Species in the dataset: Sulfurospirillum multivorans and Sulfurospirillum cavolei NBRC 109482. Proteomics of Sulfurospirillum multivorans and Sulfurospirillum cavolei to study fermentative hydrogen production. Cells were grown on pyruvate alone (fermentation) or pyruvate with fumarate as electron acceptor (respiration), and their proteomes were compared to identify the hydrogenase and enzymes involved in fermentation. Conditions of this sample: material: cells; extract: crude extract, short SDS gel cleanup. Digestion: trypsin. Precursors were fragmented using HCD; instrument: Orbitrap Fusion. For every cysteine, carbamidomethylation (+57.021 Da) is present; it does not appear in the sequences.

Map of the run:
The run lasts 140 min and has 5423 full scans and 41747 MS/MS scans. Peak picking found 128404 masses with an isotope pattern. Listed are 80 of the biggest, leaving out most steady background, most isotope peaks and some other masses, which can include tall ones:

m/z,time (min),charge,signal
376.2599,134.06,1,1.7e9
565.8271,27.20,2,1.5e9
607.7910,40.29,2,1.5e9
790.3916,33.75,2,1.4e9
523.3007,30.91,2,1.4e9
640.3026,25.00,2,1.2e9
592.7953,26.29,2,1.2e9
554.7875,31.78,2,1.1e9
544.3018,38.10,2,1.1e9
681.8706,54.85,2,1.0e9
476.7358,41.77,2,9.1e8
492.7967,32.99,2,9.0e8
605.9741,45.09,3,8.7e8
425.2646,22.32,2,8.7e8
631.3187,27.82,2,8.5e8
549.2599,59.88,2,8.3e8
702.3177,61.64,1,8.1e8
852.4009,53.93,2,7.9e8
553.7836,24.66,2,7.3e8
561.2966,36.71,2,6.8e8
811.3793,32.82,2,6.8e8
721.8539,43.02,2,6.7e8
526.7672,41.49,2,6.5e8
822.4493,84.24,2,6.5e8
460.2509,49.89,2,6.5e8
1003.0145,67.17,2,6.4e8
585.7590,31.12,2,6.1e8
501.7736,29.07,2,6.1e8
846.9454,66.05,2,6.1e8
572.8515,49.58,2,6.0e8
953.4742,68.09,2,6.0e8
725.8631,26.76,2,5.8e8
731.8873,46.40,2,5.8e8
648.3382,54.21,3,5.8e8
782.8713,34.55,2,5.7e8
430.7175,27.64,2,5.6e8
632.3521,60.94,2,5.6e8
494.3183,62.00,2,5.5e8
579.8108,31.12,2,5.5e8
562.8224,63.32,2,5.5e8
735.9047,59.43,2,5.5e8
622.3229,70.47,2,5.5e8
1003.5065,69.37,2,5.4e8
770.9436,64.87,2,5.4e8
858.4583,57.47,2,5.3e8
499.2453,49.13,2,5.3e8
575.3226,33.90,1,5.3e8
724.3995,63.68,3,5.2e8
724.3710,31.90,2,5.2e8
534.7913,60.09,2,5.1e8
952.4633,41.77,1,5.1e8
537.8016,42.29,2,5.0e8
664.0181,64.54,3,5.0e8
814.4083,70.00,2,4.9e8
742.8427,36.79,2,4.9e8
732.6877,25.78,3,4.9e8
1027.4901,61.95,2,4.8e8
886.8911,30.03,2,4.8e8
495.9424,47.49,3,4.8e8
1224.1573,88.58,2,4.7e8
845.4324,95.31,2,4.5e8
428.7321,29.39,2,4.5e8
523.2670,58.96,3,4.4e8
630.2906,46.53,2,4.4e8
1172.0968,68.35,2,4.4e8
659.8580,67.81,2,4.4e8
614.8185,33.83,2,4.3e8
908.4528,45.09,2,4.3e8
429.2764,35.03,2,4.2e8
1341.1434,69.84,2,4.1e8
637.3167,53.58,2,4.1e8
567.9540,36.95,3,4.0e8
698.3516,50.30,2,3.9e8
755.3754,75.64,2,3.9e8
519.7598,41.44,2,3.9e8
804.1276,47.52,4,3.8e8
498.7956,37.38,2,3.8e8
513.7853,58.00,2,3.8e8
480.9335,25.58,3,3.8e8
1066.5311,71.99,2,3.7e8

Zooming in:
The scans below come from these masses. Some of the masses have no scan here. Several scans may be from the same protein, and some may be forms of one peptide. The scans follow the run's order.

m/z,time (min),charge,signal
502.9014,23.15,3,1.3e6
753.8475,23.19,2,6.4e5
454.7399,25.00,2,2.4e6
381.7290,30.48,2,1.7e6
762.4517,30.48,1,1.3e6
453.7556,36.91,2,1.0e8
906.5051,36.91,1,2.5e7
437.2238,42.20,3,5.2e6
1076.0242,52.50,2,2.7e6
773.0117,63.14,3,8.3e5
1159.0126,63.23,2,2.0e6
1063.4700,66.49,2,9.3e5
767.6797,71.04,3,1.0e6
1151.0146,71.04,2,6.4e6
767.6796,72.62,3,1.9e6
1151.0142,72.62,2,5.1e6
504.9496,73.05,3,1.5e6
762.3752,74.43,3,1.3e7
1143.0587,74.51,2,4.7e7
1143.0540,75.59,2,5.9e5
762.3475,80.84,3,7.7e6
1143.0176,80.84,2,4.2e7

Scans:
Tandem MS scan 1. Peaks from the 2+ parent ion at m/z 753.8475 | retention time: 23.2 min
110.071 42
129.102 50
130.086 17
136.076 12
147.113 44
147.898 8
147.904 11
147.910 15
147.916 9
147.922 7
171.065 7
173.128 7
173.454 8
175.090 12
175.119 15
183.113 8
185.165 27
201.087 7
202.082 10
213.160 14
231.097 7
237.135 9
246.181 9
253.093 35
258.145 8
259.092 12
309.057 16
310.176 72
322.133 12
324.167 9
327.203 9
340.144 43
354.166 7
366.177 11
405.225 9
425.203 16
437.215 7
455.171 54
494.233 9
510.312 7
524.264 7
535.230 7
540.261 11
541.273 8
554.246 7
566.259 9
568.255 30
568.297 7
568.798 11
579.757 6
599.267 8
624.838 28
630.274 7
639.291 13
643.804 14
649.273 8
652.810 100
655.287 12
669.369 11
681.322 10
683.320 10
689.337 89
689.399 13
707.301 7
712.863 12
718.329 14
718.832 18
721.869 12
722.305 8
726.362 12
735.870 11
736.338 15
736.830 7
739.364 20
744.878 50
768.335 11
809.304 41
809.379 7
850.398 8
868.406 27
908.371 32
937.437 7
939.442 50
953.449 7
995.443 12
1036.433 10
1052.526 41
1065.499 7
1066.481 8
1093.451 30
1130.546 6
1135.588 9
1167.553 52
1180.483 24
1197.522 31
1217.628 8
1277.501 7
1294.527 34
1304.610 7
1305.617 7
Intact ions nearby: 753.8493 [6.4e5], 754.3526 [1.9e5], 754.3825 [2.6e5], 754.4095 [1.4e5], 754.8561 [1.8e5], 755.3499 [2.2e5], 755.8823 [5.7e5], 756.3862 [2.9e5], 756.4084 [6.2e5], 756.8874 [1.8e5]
Best hit: AMHDIAEGKEDYK (confident, 99%)
Source protein: Thioredoxin-like fold domain-containing protein (SMUL_1751, A0AA86ALU6)
Peaks accounted for: {"y(11)++": 652.81, "y(2)": 310.18, "b(4)": 455.17, "y(10)": 1167.55, "y(1)-H2O": 129.10, "y(8)": 939.44, "y(1)": 147.11, "b(3)": 340.14, "H immonium": 110.07, "y(9)": 1052.53, "int. HD": 253.09, "b(11)": 1197.52, "b(5)": 568.26, "y(7)": 868.41, "b(11)-NH3": 1180.48, "y(6)": 739.36, "y(12)++ 13C": 718.83, "y(1)-NH3": 130.09, "y(3)": 425.20, "y(11)-H2O++": 643.80, "y(12)++": 718.33, "b(6)": 639.29, "b(3)-H2O": 322.13, "a(2)": 175.09, "Y immonium": 136.08, "b(7)": 768.34, "int. HDI": 366.18, "a(5)": 540.26, "int. KE": 258.15, "b(11)++": 599.27, "y(7)-H2O": 850.40, "int. AE": 201.09, "y(11) 13C": 1305.62, "y(11)": 1304.61, "y(4)": 554.25, "b(9)": 953.45, "int. HDIA": 437.22}

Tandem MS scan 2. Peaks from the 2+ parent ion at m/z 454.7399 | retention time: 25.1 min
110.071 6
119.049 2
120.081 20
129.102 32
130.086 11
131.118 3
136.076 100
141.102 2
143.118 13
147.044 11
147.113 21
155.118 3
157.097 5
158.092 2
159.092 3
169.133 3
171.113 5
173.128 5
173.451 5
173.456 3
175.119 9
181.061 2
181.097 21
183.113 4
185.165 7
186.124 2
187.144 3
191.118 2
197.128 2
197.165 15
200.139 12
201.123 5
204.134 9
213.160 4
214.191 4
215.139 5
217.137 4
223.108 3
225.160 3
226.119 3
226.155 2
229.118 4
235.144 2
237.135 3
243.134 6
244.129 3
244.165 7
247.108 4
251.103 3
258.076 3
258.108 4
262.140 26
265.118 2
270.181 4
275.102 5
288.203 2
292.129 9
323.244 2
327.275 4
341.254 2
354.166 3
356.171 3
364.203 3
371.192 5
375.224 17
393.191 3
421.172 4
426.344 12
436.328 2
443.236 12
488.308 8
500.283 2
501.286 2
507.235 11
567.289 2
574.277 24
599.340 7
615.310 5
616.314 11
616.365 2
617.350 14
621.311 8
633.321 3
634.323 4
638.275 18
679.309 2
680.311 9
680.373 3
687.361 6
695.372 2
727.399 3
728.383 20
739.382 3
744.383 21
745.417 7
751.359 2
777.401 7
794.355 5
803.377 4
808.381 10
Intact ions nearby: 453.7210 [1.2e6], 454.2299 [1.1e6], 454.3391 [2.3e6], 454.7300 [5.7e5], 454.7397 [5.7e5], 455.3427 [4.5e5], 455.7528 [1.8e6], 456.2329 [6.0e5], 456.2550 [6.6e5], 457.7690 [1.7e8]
Best hit: YQEIIDK (confident, 99%)
Source protein: Thioredoxin-like fold domain-containing protein (SMUL_1751, A0AA86ALU6)
Peaks accounted for: {"Y immonium": 136.08, "y(1)-H2O": 129.10, "y(2)": 262.14, "y(1)": 147.11, "y(6)-NH3": 728.38, "y(3)": 375.22, "y(5)": 617.35, "y(1)-NH3": 130.09, "b(2)": 292.13, "y(4)": 488.31, "y(5)-H2O": 599.34, "b(2)-NH3": 275.10, "int. QEI": 371.19, "b(3)": 421.17, "y(6)-H2O++": 364.20, "y(2)-H2O": 244.13, "y(6)-H2O": 727.40}

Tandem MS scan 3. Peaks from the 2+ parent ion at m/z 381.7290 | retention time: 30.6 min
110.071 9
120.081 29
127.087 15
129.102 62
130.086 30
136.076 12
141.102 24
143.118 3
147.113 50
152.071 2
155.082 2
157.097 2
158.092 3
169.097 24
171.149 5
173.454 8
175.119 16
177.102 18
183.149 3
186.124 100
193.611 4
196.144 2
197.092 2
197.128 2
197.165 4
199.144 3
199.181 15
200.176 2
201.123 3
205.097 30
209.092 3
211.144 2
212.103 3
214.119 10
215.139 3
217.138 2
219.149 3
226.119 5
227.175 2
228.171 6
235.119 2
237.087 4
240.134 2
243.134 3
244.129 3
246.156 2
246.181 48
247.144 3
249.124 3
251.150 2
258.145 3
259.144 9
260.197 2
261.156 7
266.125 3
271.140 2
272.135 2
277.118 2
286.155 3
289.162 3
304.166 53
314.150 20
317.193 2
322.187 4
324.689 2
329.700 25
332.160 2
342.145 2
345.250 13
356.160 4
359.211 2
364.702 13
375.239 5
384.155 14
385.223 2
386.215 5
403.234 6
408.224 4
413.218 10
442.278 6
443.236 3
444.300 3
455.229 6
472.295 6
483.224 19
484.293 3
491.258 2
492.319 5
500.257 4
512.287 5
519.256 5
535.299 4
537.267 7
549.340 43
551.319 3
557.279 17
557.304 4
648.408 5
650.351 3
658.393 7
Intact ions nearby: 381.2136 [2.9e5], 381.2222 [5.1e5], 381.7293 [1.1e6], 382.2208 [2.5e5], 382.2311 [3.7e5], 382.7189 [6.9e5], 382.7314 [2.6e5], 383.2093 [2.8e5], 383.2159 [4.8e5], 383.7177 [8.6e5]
Best hit: NVGFVVK (confident, 99%)
Source protein: Thioredoxin-like fold domain-containing protein (SMUL_1751, A0AA86ALU6)
Peaks accounted for: {"a(2)": 186.12, "y(1)-H2O": 129.10, "int. VGF": 304.17, "y(1)": 147.11, "y(2)": 246.18, "y(5)": 549.34, "y(1)-NH3": 130.09, "F immonium": 120.08, "y(3)": 345.25, "b(2)": 214.12, "int. VGFV": 403.23, "y(2)-H2O": 228.17, "y(6)": 648.41, "y(4)": 492.32, "b(2)-NH3": 197.09, "b(3)": 271.14}

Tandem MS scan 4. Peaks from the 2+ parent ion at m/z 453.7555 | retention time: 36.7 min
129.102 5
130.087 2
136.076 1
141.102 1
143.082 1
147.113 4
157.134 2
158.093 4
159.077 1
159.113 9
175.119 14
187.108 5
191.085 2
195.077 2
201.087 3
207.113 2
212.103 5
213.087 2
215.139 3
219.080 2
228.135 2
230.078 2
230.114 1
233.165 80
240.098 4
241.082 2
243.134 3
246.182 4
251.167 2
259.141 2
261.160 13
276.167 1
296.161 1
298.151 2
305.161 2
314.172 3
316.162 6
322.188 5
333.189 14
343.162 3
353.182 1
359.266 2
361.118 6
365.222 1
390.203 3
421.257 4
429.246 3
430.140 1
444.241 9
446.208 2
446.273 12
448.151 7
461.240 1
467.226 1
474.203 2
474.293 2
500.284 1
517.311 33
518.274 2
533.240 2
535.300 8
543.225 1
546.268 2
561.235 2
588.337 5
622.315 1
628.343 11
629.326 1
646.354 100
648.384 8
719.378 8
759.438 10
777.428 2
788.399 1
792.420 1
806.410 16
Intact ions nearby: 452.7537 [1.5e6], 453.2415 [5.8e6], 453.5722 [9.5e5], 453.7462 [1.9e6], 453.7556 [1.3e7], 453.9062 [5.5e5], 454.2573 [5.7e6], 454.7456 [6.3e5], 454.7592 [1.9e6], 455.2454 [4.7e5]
Best hit: FIEALGTR (confident, 99%)
Source protein: Hydrogenase-4 component G, large subunit (hyfG, A0AA86ANG5)
Peaks accounted for: {"y(6)": 646.35, "a(2)": 233.17, "y(5)": 517.31, "y(1)": 175.12, "y(3)": 333.19, "b(2)": 261.16, "y(4)": 446.27, "y(6)-H2O": 628.34, "y(7)": 759.44, "y(3)-NH3": 316.16, "y(1)-NH3": 158.09, "y(4)-NH3": 429.25, "b(3)": 390.20, "int. IE": 243.13, "int. EA": 201.09, "int. IE-CO": 215.14, "int. IEA": 314.17, "y(2)-NH3": 259.14, "y(2)": 276.17, "y(6)-NH3": 629.33, "int. IEA-H2O": 296.16, "y(5)-NH3": 500.28, "b(4)": 461.24, "int. GT": 159.08}

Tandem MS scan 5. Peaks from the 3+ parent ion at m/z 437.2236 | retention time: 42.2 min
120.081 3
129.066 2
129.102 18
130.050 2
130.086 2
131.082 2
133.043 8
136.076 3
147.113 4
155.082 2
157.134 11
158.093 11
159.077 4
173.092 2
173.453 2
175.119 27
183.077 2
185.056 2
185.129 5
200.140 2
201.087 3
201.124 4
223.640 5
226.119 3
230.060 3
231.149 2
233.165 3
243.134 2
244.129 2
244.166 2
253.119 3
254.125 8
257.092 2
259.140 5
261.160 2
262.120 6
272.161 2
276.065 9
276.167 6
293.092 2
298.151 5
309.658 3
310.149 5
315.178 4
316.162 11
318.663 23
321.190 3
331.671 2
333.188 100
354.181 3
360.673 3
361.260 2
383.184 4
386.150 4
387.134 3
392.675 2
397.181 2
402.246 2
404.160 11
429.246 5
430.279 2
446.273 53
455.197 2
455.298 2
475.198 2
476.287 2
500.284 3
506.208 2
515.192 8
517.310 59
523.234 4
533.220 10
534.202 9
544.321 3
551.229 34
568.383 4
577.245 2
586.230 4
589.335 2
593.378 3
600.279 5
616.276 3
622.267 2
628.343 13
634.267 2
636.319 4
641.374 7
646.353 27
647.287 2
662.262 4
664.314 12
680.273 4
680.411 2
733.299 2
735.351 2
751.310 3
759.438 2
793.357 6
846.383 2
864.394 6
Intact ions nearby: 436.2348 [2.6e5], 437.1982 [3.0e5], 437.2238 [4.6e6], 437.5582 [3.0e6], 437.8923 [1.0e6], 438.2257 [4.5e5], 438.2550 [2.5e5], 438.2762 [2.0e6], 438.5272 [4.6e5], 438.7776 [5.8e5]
Against scan 4, this peptide measures about 403.15 Da heavier. Recurring here: that scan's y(1), y(2), y(3), y(4), y(5), y(6) and y(7). Shifted by that mass: scan 4's b(2) to 664.31 (b(5) here), b(3) to 793.36 (b(6) here), b(4) to 864.39 (b(7) here).
Best hit: CDKFIEALGTR (confident, 99%)
Source protein: Hydrogenase-4 component G, large subunit (hyfG, A0AA86ANG5)
Peaks accounted for: {"y(3)": 333.19, "y(5)": 517.31, "y(4)": 446.27, "b(4)": 551.23, "y(1)": 175.12, "y(6)": 646.35, "y(6)-H2O": 628.34, "b(5)": 664.31, "b(3)": 404.16, "int. AL-CO": 157.13, "y(1)-NH3": 158.09, "y(3)-NH3": 316.16, "b(4)-H2O": 533.22, "b(4)-NH3": 534.20, "b(2)": 276.07, "a(1)": 133.04, "b(6)": 793.36, "b(7)": 864.39, "y(2)": 276.17, "y(4)++": 223.64, "y(4)-NH3": 429.25, "y(2)-NH3": 259.14, "int. AL": 185.13, "a(4)": 523.23, "b(3)-H2O": 386.15, "int. GT": 159.08, "y(3)-H2O": 315.18, "a(5)": 636.32, "int. EA": 201.09, "b(3)-NH3": 387.13, "int. FI-CO": 233.17, "F immonium": 120.08, "y(5)-NH3": 500.28, "int. DK": 244.13, "y(7)": 759.44, "int. EA-CO": 173.09, "int. EA-H2O": 183.08, "int. FI": 261.16, "b(5)-NH3": 647.29, "int. IE": 243.13, "b(7)-H2O": 846.38, "int. GT-CO": 131.08, "b(6)++": 397.18, "int. LGT": 272.16}

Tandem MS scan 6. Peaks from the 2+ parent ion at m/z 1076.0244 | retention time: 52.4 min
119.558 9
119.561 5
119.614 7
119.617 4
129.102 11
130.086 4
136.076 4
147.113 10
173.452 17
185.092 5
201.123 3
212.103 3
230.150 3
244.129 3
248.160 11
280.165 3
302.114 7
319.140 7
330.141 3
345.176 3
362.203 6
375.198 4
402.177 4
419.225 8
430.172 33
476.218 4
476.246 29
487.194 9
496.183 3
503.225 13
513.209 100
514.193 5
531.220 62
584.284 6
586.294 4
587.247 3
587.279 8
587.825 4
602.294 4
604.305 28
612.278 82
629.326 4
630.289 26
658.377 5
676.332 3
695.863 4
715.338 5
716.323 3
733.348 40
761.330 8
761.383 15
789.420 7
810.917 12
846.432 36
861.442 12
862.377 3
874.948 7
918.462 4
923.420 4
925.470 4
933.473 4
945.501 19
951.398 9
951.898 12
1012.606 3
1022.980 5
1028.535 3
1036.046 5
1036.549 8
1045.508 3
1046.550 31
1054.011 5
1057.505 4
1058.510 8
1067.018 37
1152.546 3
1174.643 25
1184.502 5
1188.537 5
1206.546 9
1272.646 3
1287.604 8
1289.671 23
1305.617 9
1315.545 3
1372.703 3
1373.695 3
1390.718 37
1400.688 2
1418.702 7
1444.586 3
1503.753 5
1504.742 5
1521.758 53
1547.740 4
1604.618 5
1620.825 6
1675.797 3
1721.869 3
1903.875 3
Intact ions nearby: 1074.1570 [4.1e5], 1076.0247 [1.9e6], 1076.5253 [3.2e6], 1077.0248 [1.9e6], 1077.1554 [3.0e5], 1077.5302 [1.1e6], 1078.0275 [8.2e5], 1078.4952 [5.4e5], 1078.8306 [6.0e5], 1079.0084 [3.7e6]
Best hit: unknown

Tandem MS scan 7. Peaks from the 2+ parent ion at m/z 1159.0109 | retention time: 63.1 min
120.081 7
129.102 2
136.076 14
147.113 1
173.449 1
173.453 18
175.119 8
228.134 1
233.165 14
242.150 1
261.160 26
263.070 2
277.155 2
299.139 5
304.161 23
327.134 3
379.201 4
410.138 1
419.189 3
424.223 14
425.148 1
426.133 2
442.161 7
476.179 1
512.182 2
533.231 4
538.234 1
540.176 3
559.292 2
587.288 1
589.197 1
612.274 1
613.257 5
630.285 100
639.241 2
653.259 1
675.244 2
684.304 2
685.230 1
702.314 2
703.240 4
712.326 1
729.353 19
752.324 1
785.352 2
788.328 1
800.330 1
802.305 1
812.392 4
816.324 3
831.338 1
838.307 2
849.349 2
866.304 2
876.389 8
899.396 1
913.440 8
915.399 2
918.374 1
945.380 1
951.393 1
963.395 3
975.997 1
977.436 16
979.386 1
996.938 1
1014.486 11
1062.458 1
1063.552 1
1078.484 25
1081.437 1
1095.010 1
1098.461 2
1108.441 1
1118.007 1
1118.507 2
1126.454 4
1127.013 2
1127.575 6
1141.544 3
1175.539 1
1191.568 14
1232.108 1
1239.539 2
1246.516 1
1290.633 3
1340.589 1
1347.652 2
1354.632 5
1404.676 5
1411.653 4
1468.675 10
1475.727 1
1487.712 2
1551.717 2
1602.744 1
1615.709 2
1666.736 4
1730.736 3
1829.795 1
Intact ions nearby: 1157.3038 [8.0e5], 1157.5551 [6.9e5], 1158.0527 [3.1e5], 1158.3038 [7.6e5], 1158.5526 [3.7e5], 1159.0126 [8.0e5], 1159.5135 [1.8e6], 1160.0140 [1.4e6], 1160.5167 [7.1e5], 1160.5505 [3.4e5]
Best hit: FLYYDM[+15.9949]GGYLTTM[+15.9949]VPNDER (confident, 99%)
Source protein: Hydrogenase-4 component G, large subunit (hyfG, A0AA86ANG5)
Peaks accounted for: {"y(5)": 630.29, "b(2)": 261.16, "y(9)": 1078.48, "y(2)": 304.16, "y(6)": 729.35, "y(8)": 977.44, "y(10)": 1191.57, "a(2)": 233.17, "Y immonium": 136.08, "b(3)": 424.22, "y(9)-CH4SO": 1014.49, "y(13)": 1468.68, "y(7)": 876.39, "y(1)": 175.12, "y(8)-CH4SO": 913.44, "int. YYD": 442.16, "F immonium": 120.08, "y(10)-CH4SO": 1127.58, "int. YY-CO": 299.14, "y(11)": 1354.63, "y(13)-CH4SO": 1404.68, "y(5)-NH3": 613.26, "b(9)": 1126.45, "y(12)": 1411.65, "y(15)-CH4SO": 1666.74, "y(7)-CH4SO": 812.39, "y(4)": 533.23, "y(11)-CH4SO": 1290.63, "int. YY": 327.13, "y(15)": 1730.74, "b(8)": 963.40, "y(3)": 419.19, "prec-CH4SO++": 1127.01, "y(14)-CH4SO": 1551.72, "y(12)-CH4SO": 1347.65, "int. DM[+15.9949]": 263.07, "int. LY": 277.16, "b(10)": 1239.54, "a(4)": 559.29, "a(9)": 1098.46, "b(5)": 702.31, "b(6)-CH4SO": 785.35, "y(14)": 1615.71, "int. YDM[+15.9949]": 426.13, "b(5)-H2O": 684.30, "b(6)": 849.35, "int. YYDM[+15.9949]": 589.20, "b(9)-CH4SO": 1062.46, "b(8)-H2O": 945.38, "y(5)-H2O": 612.27, "y(16)-CH4SO": 1829.80, "b(8)-CH4SO": 899.40, "int. M[+15.9949]GGY": 425.15, "b(4)": 587.29, "b(10)-CH4SO": 1175.54, "y(6)-NH3": 712.33, "b(11)": 1340.59, "b(9)-H2O": 1108.44, "b(6)-H2O": 831.34}

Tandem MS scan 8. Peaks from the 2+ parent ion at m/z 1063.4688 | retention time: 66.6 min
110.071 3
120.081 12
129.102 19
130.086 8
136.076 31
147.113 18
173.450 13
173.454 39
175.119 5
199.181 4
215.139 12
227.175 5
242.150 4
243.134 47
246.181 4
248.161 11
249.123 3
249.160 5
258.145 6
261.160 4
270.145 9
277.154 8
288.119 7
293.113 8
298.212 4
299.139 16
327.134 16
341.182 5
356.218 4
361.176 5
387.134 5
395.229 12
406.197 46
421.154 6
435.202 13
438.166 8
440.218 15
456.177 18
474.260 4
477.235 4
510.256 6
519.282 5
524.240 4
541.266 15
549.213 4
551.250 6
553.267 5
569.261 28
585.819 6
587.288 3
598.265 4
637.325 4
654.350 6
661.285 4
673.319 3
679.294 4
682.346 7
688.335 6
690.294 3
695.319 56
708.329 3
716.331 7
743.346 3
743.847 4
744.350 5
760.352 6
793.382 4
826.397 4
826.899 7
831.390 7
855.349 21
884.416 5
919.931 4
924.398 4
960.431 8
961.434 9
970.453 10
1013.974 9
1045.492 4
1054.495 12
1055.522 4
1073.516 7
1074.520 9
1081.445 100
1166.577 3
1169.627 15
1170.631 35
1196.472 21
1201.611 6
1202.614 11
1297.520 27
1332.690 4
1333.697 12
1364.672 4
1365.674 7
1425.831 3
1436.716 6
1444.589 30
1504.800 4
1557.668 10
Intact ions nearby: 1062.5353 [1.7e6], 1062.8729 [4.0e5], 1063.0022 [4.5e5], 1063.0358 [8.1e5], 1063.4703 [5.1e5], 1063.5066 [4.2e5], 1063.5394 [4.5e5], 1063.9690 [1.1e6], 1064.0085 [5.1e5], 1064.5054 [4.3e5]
Best hit: IEYYLFTDPECPYCQK (confident, 99%)
Source protein: Thioredoxin-like fold domain-containing protein (SMUL_1751, A0AA86ALU6)
Peaks accounted for: {"y(8)": 1081.45, "y(5)": 695.32, "b(2)": 243.13, "b(3)": 406.20, "Y immonium": 136.08, "y(11)": 1444.59, "b(4)": 569.26, "y(10)": 1297.52, "y(6)": 855.35, "y(9)": 1196.47, "y(1)-H2O": 129.10, "int. EYY": 456.18, "y(1)": 147.11, "int. YY": 327.13, "int. YY-CO": 299.14, "int. YYL": 440.22, "a(4)": 541.27, "y(3)": 435.20, "a(2)": 215.14, "F immonium": 120.08, "y(12)": 1557.67, "int. EY": 293.11, "int. EYY-H2O": 438.17, "int. YL": 277.15, "y(1)-NH3": 130.09, "b(5)": 682.35, "y(2)-NH3": 258.15, "a(5)": 654.35, "int. CPY": 421.15, "b(4)-H2O": 551.25, "int. PEC": 387.13, "int. YL-CO": 249.16, "y(4)": 598.27, "int. PYCQ": 549.21, "b(8)": 1045.49, "int. LFTD": 477.24, "int. LF": 261.16, "int. YYLF": 587.29, "int. FT": 249.12}

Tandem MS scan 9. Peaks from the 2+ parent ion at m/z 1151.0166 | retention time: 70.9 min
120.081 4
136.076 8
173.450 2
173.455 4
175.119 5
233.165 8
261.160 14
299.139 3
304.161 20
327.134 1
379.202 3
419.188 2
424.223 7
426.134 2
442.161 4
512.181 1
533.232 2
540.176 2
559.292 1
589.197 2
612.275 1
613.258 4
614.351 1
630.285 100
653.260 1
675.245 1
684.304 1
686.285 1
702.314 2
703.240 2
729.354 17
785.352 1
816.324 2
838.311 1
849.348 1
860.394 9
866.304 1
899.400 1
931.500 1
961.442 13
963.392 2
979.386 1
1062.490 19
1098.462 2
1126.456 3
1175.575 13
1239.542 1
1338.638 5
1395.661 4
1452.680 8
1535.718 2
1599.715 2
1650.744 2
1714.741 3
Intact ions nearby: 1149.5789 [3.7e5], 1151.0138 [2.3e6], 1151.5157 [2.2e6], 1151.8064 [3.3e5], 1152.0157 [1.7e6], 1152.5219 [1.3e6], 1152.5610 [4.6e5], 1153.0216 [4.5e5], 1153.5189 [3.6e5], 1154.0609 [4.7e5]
Compared with scan 7, the neutral mass is about 15.99 Da lighter. Shared peaks include scan 7's b(9), b(10), y(1), y(2), y(3), y(4), y(5) and y(6). Moved by the same mass: that scan's y(7) to 860.39, y(8) to 961.44, y(9) to 1062.49, y(10) to 1175.58, y(11) to 1338.64.
Best hit: FLYYDM[+15.9949]GGYLTTMVPNDER (confident, 99%)
Source protein: Hydrogenase-4 component G, large subunit (hyfG, A0AA86ANG5)
Peaks accounted for: {"y(5)": 630.29, "y(2)": 304.16, "y(9)": 1062.49, "y(6)": 729.35, "b(2)": 261.16, "y(8)": 961.44, "y(10)": 1175.58, "y(7)": 860.39, "a(2)": 233.17, "Y immonium": 136.08, "y(13)": 1452.68, "b(3)": 424.22, "y(1)": 175.12, "y(11)": 1338.64, "int. YYD": 442.16, "y(5)-NH3": 613.26, "F immonium": 120.08, "y(12)": 1395.66, "b(9)": 1126.46, "int. YY-CO": 299.14, "y(15)": 1714.74, "y(3)": 419.19, "int. YDM[+15.9949]": 426.13, "b(8)": 963.39, "y(15)-CH4SO": 1650.74, "y(14)": 1599.72, "y(4)": 533.23, "int. YYDM[+15.9949]": 589.20, "y(14)-CH4SO": 1535.72, "a(9)": 1098.46, "b(5)": 702.31, "b(10)": 1239.54, "b(6)-CH4SO": 785.35, "b(5)-H2O": 684.30, "int. YY": 327.13, "b(6)": 849.35, "b(8)-CH4SO": 899.40, "y(5)-H2O": 612.28}

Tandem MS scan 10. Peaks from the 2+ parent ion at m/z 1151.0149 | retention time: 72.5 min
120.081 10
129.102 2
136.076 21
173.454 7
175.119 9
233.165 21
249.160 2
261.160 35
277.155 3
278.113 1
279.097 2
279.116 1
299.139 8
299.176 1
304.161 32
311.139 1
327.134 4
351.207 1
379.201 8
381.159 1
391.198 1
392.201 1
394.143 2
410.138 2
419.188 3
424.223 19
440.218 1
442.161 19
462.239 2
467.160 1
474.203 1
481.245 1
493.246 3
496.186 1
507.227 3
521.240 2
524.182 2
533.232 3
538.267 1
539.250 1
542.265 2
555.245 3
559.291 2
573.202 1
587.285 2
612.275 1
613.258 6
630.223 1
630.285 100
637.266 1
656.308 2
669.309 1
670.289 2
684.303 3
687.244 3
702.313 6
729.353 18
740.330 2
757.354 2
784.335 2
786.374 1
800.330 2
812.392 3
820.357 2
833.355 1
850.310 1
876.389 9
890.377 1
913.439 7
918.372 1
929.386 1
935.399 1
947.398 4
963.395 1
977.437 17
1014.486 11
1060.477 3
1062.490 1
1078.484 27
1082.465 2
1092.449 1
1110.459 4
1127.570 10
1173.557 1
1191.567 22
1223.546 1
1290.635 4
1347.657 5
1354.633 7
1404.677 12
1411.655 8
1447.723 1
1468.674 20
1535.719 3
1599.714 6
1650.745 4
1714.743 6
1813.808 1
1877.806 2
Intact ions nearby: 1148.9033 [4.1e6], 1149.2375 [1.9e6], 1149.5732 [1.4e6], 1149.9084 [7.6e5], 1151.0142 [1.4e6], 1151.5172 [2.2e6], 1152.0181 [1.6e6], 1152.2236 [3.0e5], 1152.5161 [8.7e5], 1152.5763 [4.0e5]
Same precursor as scan 9, but 2 min later. A modification may sit on another residue here, which would move the fragments between the two sites. The peaks in common include that scan's y(1), y(2), y(3), y(4), y(5), y(6), y(14) and y(15).
Best hit: FLYYDMGGYLTTM[+15.9949]VPNDER (confident, 99%)
Source protein: Hydrogenase-4 component G, large subunit (hyfG, A0AA86ANG5)
Peaks accounted for: {"y(5)": 630.29, "b(2)": 261.16, "y(2)": 304.16, "y(9)": 1078.48, "y(10)": 1191.57, "Y immonium": 136.08, "a(2)": 233.17, "y(13)": 1468.67, "int. YYD": 442.16, "b(3)": 424.22, "y(6)": 729.35, "y(8)": 977.44, "y(13)-CH4SO": 1404.68, "y(9)-CH4SO": 1014.49, "F immonium": 120.08, "y(10)-CH4SO": 1127.57, "y(1)": 175.12, "y(7)": 876.39, "y(12)": 1411.66, "int. YY-CO": 299.14, "y(11)": 1354.63, "y(8)-CH4SO": 913.44, "y(14)": 1599.71, "b(5)": 702.31, "y(15)": 1714.74, "y(5)-NH3": 613.26, "y(12)-CH4SO": 1347.66, "y(15)-CH4SO": 1650.75, "int. YY": 327.13, "y(11)-CH4SO": 1290.64, "b(8)": 947.40, "b(9)": 1110.46, "y(7)-CH4SO": 812.39, "y(4)": 533.23, "int. LYYD": 555.25, "y(14)-CH4SO": 1535.72, "b(5)-H2O": 684.30, "y(3)": 419.19, "int. LY": 277.16, "y(9)-H2O": 1060.48, "int. LY-CO": 249.16, "int. YD": 279.10, "a(4)": 559.29, "a(9)": 1082.47, "y(16)": 1877.81, "int. YDM": 410.14, "b(4)": 587.29, "b(6)": 833.36, "int. LYY": 440.22, "b(10)": 1223.55, "y(5)-H2O": 612.28, "y(11)-NH3++": 669.31, "b(9)-H2O": 1092.45, "y(16)-CH4SO": 1813.81, "b(8)-H2O": 929.39, "int. GGYL": 391.20, "int. YYDM": 573.20, "b(7)": 890.38, "y(10)-H2O": 1173.56, "int. GGY": 278.11, "int. YDMG": 467.16}

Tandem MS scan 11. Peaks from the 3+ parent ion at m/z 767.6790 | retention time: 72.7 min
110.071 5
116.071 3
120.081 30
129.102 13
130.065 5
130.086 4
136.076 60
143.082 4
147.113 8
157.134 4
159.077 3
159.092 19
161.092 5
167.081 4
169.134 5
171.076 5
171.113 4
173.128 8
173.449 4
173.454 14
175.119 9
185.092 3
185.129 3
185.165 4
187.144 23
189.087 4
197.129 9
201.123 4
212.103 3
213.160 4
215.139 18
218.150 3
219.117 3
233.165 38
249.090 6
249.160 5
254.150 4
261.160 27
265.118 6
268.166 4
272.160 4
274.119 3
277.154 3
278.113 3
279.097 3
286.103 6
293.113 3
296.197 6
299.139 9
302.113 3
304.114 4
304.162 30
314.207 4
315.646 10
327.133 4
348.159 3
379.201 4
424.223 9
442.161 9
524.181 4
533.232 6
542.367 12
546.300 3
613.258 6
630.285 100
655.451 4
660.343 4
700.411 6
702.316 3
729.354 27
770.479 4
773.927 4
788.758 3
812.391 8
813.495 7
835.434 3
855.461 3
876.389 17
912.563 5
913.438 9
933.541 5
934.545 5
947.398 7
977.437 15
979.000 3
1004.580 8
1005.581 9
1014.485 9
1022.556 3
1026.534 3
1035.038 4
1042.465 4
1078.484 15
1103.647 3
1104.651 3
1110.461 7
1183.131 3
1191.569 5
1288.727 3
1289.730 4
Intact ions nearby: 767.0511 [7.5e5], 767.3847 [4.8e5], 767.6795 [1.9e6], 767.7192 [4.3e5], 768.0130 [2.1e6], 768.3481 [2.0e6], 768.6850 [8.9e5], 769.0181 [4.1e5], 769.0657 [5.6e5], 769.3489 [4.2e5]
Same neutral mass as scan 10, in a different charge state and at about the same time. Recurring here: that scan's y(2), y(4), y(5), y(6), y(7), y(8), y(9) and y(10).
Best hit: FLYYDMGGYLTTM[+15.9949]VPNDER (confident, 99%)
Source protein: Hydrogenase-4 component G, large subunit (hyfG, A0AA86ANG5)
Peaks accounted for: {"y(5)": 630.29, "Y immonium": 136.08, "a(2)": 233.17, "F immonium": 120.08, "y(2)": 304.16, "b(2)": 261.16, "y(6)": 729.35, "int. LT-CO": 187.14, "int. LT": 215.14, "y(7)": 876.39, "y(8)": 977.44, "y(9)": 1078.48, "y(5)++": 315.65, "int. YYD": 442.16, "y(8)-CH4SO": 913.44, "y(1)": 175.12, "int. VP": 197.13, "y(9)-CH4SO": 1014.49, "b(3)": 424.22, "int. YY-CO": 299.14, "y(7)-CH4SO": 812.39, "b(8)": 947.40, "b(9)": 1110.46, "int. TM[+15.9949]": 249.09, "y(4)": 533.23, "y(5)-NH3": 613.26, "int. LY-CO": 249.16, "y(10)": 1191.57, "int. VP-CO": 169.13, "int. YY": 327.13, "int. PN": 212.10, "int. LY": 277.15, "int. GGY": 278.11, "int. TM[+15.9949]V": 348.16, "int. YD": 279.10, "b(5)": 702.32}

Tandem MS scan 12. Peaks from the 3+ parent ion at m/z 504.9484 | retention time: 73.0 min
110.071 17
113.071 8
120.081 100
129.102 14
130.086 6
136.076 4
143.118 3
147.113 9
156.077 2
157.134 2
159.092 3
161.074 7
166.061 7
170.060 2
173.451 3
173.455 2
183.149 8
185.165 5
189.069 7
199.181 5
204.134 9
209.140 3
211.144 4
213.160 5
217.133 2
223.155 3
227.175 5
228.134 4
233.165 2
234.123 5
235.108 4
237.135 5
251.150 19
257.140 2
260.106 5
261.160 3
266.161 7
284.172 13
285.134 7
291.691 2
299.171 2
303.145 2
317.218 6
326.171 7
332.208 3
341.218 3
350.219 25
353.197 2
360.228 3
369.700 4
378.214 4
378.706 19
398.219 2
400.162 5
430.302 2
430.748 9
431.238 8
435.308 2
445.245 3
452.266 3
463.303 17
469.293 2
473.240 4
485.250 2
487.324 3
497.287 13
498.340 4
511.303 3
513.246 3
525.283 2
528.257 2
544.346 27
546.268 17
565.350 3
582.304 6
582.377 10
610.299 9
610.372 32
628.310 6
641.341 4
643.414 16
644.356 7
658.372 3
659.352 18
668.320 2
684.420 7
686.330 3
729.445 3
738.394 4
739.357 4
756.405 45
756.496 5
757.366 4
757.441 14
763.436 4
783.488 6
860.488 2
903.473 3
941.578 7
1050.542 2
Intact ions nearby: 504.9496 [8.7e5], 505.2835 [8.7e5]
Best hit: IHVLFFPLDFHK (confident, 99%)
Source protein: Thioredoxin-like fold domain-containing protein (SMUL_1751, A0AA86ALU6)
Peaks accounted for: {"F immonium": 120.08, "y(6)": 756.41, "b(5)": 610.37, "b(3)": 350.22, "y(6)++": 378.71, "b(2)": 251.15, "y(5)": 659.35, "y(4)": 546.27, "b(4)": 463.30, "H immonium": 110.07, "b(6)": 757.44, "y(1)-H2O": 129.10, "y(2)": 284.17, "int. HVLF": 497.29, "a(5)": 582.38, "y(1)": 147.11, "int. PLDFH": 610.30, "int. PL-CO": 183.15, "y(3)": 431.24, "int. FH": 285.13, "int. PLD": 326.17, "y(2)-H2O": 266.16, "y(1)-NH3": 130.09, "int. HV": 237.14, "int. VL-CO": 185.17, "int. DFH": 400.16, "int. VL": 213.16, "int. PL": 211.14, "y(6)-H2O": 738.39, "y(6)-H2O++": 369.70, "int. FPLD": 473.24, "y(5)-H2O": 641.34, "a(6)": 729.45, "int. LDFH": 513.25, "int. HV-CO": 209.14, "int. VLF": 360.23, "b(3)-H2O": 332.21, "a(2)": 223.16, "y(7)": 903.47, "int. LF": 261.16, "y(4)-H2O": 528.26, "y(8)": 1050.54, "a(4)": 435.31, "int. FH-CO": 257.14, "int. LF-CO": 233.17}
Likely also present: GMAAAGLGGALVGGLIGK (3+), giving b(2) 189.07, y(2) 204.13, b(3) 260.11, y(3) 317.22, y(4) 430.30, y(5) 487.32, y(6) 544.35, y(7) 643.41, b(9) 686.33, y(8) 756.50, b(10) 757.37, y(11) 941.58

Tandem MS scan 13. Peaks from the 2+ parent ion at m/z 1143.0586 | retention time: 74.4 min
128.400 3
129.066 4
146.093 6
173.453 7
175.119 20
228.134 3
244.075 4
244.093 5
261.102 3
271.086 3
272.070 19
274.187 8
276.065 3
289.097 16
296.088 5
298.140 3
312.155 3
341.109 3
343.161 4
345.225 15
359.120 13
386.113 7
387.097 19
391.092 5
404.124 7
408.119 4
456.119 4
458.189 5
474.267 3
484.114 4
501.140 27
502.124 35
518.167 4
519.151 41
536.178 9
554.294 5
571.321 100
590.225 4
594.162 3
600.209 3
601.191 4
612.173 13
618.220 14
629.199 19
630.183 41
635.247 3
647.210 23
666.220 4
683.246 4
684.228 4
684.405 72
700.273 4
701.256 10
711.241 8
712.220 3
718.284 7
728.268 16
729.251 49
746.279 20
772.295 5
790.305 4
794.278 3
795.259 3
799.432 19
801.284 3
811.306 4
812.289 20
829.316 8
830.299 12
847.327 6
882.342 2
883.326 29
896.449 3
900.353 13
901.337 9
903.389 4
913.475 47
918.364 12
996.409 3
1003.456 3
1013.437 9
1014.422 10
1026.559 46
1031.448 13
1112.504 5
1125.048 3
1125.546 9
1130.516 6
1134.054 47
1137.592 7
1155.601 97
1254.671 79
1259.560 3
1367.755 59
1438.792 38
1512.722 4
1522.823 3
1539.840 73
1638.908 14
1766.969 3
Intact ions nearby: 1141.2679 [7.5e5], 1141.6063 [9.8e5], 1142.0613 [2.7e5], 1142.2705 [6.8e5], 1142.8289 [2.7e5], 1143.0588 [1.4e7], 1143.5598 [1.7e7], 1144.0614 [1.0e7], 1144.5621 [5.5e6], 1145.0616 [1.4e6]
Best hit: QCDDQVTALVELNDLPEAVR (confident, 99%)
Source protein: Hydrogenase-4 component G, large subunit (hyfG, A0AA86ANG5)
Peaks accounted for: {"y(5)": 571.32, "y(10)": 1155.60, "y(11)": 1254.67, "y(14)": 1539.84, "y(6)": 684.41, "y(12)": 1367.76, "b(6)-NH3": 729.25, "y(8)": 913.48, "prec-H2O++": 1134.05, "y(9)": 1026.56, "b(4)": 519.15, "b(5)-NH3": 630.18, "y(13)": 1438.79, "b(4)-NH3": 502.12, "b(4)-H2O": 501.14, "b(5)": 647.21, "y(1)": 175.12, "b(6)": 746.28, "b(3)-NH3": 387.10, "b(2)-NH3": 272.07, "b(5)-H2O": 629.20, "y(7)": 799.43, "b(2)": 289.10, "b(6)-H2O": 728.27, "y(3)": 345.23, "y(15)": 1638.91, "int. DDQ": 359.12, "b(9)": 1031.45, "b(8)-H2O": 900.35, "b(7)-NH3": 830.30, "b(8)": 918.36, "b(9)-NH3": 1014.42, "b(9)-H2O": 1013.44, "b(8)-NH3": 901.34, "b(7)-H2O": 829.32, "y(2)": 274.19, "a(6)": 718.28, "b(3)": 404.12, "y(10)-H2O": 1137.59, "b(3)-H2O": 386.11, "b(10)": 1130.52, "b(7)": 847.33, "int. CDD": 391.09, "b(10)-H2O": 1112.50, "int. DDQV": 458.19, "int. DQ": 244.09, "y(5)-NH3": 554.29, "int. DQV": 343.16, "y(4)": 474.27, "b(11)": 1259.56, "y(16)": 1766.97, "int. PEA": 298.14, "y(14)-NH3": 1522.82, "a(2)": 261.10, "int. QV": 228.13, "a(9)": 1003.46, "b(2)-H2O": 271.09, "y(8)-NH3": 896.45, "int. CD": 276.07}

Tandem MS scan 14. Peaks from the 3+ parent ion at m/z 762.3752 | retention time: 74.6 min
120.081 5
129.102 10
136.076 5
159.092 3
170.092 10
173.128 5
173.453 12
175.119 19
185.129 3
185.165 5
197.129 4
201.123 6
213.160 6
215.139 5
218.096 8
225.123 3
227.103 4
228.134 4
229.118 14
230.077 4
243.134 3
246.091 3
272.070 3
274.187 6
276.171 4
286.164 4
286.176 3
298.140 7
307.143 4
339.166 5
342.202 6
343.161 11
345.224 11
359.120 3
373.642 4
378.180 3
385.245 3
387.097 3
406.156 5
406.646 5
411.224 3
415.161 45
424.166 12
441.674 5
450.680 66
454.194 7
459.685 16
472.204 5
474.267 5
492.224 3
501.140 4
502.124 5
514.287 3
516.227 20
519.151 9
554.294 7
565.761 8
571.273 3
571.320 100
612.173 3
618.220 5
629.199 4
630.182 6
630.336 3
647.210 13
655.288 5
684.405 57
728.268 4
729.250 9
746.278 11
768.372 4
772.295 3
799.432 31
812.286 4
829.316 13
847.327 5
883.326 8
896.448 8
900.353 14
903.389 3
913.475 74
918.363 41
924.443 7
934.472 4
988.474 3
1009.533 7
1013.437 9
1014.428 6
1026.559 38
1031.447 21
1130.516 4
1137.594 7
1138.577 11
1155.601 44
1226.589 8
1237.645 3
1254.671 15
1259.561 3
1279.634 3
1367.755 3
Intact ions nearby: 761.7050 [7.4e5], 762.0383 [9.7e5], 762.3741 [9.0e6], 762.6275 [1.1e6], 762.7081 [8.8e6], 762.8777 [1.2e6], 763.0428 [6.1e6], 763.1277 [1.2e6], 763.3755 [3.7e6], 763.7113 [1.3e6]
The same neutral mass as scan 13, at another charge and at about the same time. Shared peaks include that scan's y(5), y(6), y(7), y(8), y(9), y(10), y(11) and y(12).
Best hit: QCDDQVTALVELNDLPEAVR (confident, 99%)
Source protein: Hydrogenase-4 component G, large subunit (hyfG, A0AA86ANG5)
Peaks accounted for: {"y(5)": 571.32, "y(8)": 913.48, "y(6)": 684.41, "y(10)": 1155.60, "b(8)": 918.36, "y(9)": 1026.56, "y(7)": 799.43, "b(9)": 1031.45, "y(1)": 175.12, "y(11)": 1254.67, "b(8)-H2O": 900.35, "int. VE": 229.12, "b(5)": 647.21, "b(7)-H2O": 829.32, "y(3)": 345.22, "int. DQV": 343.16, "b(6)": 746.28, "y(10)-NH3": 1138.58, "b(9)-H2O": 1013.44, "b(6)-NH3": 729.25, "b(4)": 519.15, "y(8)-NH3": 896.45, "y(5)-NH3": 554.29, "y(10)-H2O": 1137.59, "int. PEA": 298.14, "y(9)-NH3": 1009.53, "int. LVE": 342.20, "int. VT": 201.12, "int. LV": 213.16, "b(5)-NH3": 630.18, "y(2)": 274.19, "b(9)-NH3": 1014.43, "int. LV-CO": 185.17, "int. ELND": 472.20, "int. EL-CO": 215.14, "b(4)-NH3": 502.12, "b(7)": 847.33, "int. VT-CO": 173.13, "y(4)": 474.27, "y(5)++": 286.16, "b(5)-H2O": 629.20, "b(6)-H2O": 728.27, "b(4)-H2O": 501.14, "int. QV": 228.13, "b(10)": 1130.52, "int. ND": 230.08, "int. PE": 227.10, "b(2)-NH3": 272.07, "b(3)-NH3": 387.10, "int. EL-H2O": 225.12, "int. TAL": 286.18, "int. EL": 243.13, "y(11)-NH3": 1237.65, "b(11)": 1259.56, "int. AL": 185.13, "int. LPEA": 411.22, "y(12)": 1367.76, "int. DDQ": 359.12, "int. VTAL": 385.25}
Likely also present: NMFIRPSEEELAQFKPDFVLYNACK (4+), giving b(2) 246.09, y(2) 307.14, y(3) 378.18, y(4) 492.22, y(5) 655.29, y(6) 768.37, y(10) 1226.59

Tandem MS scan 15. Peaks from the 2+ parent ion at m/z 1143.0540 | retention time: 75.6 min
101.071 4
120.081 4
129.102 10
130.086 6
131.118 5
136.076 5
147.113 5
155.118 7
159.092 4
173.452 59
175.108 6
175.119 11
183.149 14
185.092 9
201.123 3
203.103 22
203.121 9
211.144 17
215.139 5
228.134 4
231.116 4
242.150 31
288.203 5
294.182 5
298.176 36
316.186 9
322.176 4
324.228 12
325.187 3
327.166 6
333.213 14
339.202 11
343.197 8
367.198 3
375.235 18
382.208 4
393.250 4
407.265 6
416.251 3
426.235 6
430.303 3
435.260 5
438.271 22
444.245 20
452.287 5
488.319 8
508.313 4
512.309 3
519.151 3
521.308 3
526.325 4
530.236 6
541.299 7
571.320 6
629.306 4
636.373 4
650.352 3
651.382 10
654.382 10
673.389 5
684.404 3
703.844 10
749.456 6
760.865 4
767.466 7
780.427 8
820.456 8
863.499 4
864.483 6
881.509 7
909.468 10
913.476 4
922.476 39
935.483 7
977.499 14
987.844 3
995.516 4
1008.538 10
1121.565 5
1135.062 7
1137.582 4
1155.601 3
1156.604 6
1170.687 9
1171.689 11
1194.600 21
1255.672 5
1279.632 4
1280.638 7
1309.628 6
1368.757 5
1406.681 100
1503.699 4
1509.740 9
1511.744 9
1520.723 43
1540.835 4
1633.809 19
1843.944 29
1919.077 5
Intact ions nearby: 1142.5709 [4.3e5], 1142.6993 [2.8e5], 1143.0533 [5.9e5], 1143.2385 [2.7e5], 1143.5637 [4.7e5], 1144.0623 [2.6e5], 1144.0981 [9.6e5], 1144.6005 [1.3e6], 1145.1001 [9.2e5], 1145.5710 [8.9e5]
Same precursor as scan 13. Recurring here: scan 13's b(4), y(1), y(5), y(6), y(8) and y(10).
Best hit: QCDDQVTALVELNDLPEAVR (fairly confident, 90%)
Source protein: Hydrogenase-4 component G, large subunit (hyfG, A0AA86ANG5)
Peaks accounted for: {"y(1)": 175.12, "y(5)": 571.32, "y(10)-H2O": 1137.58, "y(8)": 913.48, "a(1)": 101.07, "y(6)": 684.40, "y(10)": 1155.60, "b(4)": 519.15}

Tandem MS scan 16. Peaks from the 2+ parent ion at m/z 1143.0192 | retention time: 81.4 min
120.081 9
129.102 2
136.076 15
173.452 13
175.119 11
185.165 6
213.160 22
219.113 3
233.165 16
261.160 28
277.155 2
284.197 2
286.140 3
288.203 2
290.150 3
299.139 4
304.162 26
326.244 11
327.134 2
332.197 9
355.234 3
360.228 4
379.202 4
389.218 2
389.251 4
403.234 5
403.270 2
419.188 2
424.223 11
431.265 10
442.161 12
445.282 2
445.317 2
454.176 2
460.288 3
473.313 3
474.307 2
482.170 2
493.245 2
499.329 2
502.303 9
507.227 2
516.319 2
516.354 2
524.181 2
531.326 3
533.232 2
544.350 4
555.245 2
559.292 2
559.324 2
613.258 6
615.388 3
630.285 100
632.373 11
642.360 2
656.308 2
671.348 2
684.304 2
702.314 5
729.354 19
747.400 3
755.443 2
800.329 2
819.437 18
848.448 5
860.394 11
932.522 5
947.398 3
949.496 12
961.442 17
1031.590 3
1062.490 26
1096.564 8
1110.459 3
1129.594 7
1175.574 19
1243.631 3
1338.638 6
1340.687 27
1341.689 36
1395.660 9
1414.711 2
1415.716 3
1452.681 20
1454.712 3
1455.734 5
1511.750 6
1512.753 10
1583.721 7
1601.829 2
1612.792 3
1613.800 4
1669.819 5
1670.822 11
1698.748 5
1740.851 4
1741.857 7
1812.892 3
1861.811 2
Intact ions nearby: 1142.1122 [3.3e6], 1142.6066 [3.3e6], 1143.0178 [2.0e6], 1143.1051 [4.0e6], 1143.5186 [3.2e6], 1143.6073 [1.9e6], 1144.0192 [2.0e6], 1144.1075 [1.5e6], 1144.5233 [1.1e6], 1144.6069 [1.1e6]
Compared with scan 11, the neutral mass is about 15.99 Da lighter. The peaks in common include that scan's b(5), b(8), b(9), y(1), y(2), y(4), y(5) and y(6). Moved by the same mass: scan 11's y(7) to 860.39, y(8) to 961.44, y(9) to 1062.49, y(10) to 1175.57.
Best hit: FLYYDMGGYLTTMVPNDER (confident, 99%)
Source protein: Hydrogenase-4 component G, large subunit (hyfG, A0AA86ANG5)
Peaks accounted for: {"y(5)": 630.29, "b(2)": 261.16, "y(2)": 304.16, "y(9)": 1062.49, "y(13)": 1452.68, "y(6)": 729.35, "y(10)": 1175.57, "y(8)": 961.44, "a(2)": 233.17, "Y immonium": 136.08, "int. YYD": 442.16, "b(3)": 424.22, "y(1)": 175.12, "y(7)": 860.39, "F immonium": 120.08, "y(12)": 1395.66, "y(14)": 1583.72, "y(5)-NH3": 613.26, "y(11)": 1338.64, "y(15)": 1698.75, "b(5)": 702.31, "int. YY-CO": 299.14, "b(9)": 1110.46, "b(8)": 947.40, "int. YY": 327.13, "int. LY": 277.16, "b(5)-H2O": 684.30, "int. LYYD": 555.25, "y(3)": 419.19, "y(4)": 533.23, "y(16)": 1861.81}

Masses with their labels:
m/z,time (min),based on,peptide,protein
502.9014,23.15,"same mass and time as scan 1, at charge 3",AMHDIAEGKEDYK,Thioredoxin-like fold domain-containing protein (A0AA86ALU6)
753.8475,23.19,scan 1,AMHDIAEGKEDYK,Thioredoxin-like fold domain-containing protein (A0AA86ALU6)
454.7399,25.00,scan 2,YQEIIDK,Thioredoxin-like fold domain-containing protein (A0AA86ALU6)
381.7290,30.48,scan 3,NVGFVVK,Thioredoxin-like fold domain-containing protein (A0AA86ALU6)
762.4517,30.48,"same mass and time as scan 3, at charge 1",NVGFVVK,Thioredoxin-like fold domain-containing protein (A0AA86ALU6)
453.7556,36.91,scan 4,FIEALGTR,hyfG
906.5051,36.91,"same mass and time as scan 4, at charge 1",FIEALGTR,hyfG
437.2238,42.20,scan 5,CDKFIEALGTR,hyfG
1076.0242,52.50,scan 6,not assigned,-
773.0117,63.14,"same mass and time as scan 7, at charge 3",FLYYDM[+15.9949]GGYLTTM[+15.9949]VPNDER,hyfG
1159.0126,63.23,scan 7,FLYYDM[+15.9949]GGYLTTM[+15.9949]VPNDER,hyfG
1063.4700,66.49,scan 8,IEYYLFTDPECPYCQK,Thioredoxin-like fold domain-containing protein (A0AA86ALU6)
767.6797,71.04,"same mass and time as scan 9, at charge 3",FLYYDM[+15.9949]GGYLTTMVPNDER,hyfG
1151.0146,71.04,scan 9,FLYYDM[+15.9949]GGYLTTMVPNDER,hyfG
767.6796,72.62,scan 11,FLYYDMGGYLTTM[+15.9949]VPNDER,hyfG
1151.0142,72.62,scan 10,FLYYDMGGYLTTM[+15.9949]VPNDER,hyfG
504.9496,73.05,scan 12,IHVLFFPLDFHK,Thioredoxin-like fold domain-containing protein (A0AA86ALU6)
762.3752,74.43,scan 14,QCDDQVTALVELNDLPEAVR,hyfG
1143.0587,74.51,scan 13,QCDDQVTALVELNDLPEAVR,hyfG
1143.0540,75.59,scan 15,QCDDQVTALVELNDLPEAVR,hyfG
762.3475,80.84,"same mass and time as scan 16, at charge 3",FLYYDMGGYLTTMVPNDER,hyfG
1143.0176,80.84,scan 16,FLYYDMGGYLTTMVPNDER,hyfG

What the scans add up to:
- Scans 1, 2, 3, 8 and 12: 5 peptides of Thioredoxin-like fold domain-containing protein (SMUL_1751, A0AA86ALU6). These scans cover residues 39-45, 112-127, 141-152, 173-185 and 197-203 of its 235 residues.
- Scans 4, 5, 7, 9, 10, 11, 13, 14, 15 and 16: 4 peptides of Hydrogenase-4 component G, large subunit (hyfG, A0AA86ANG5). These scans cover residues 3-13 and 22-60 of its 579 residues.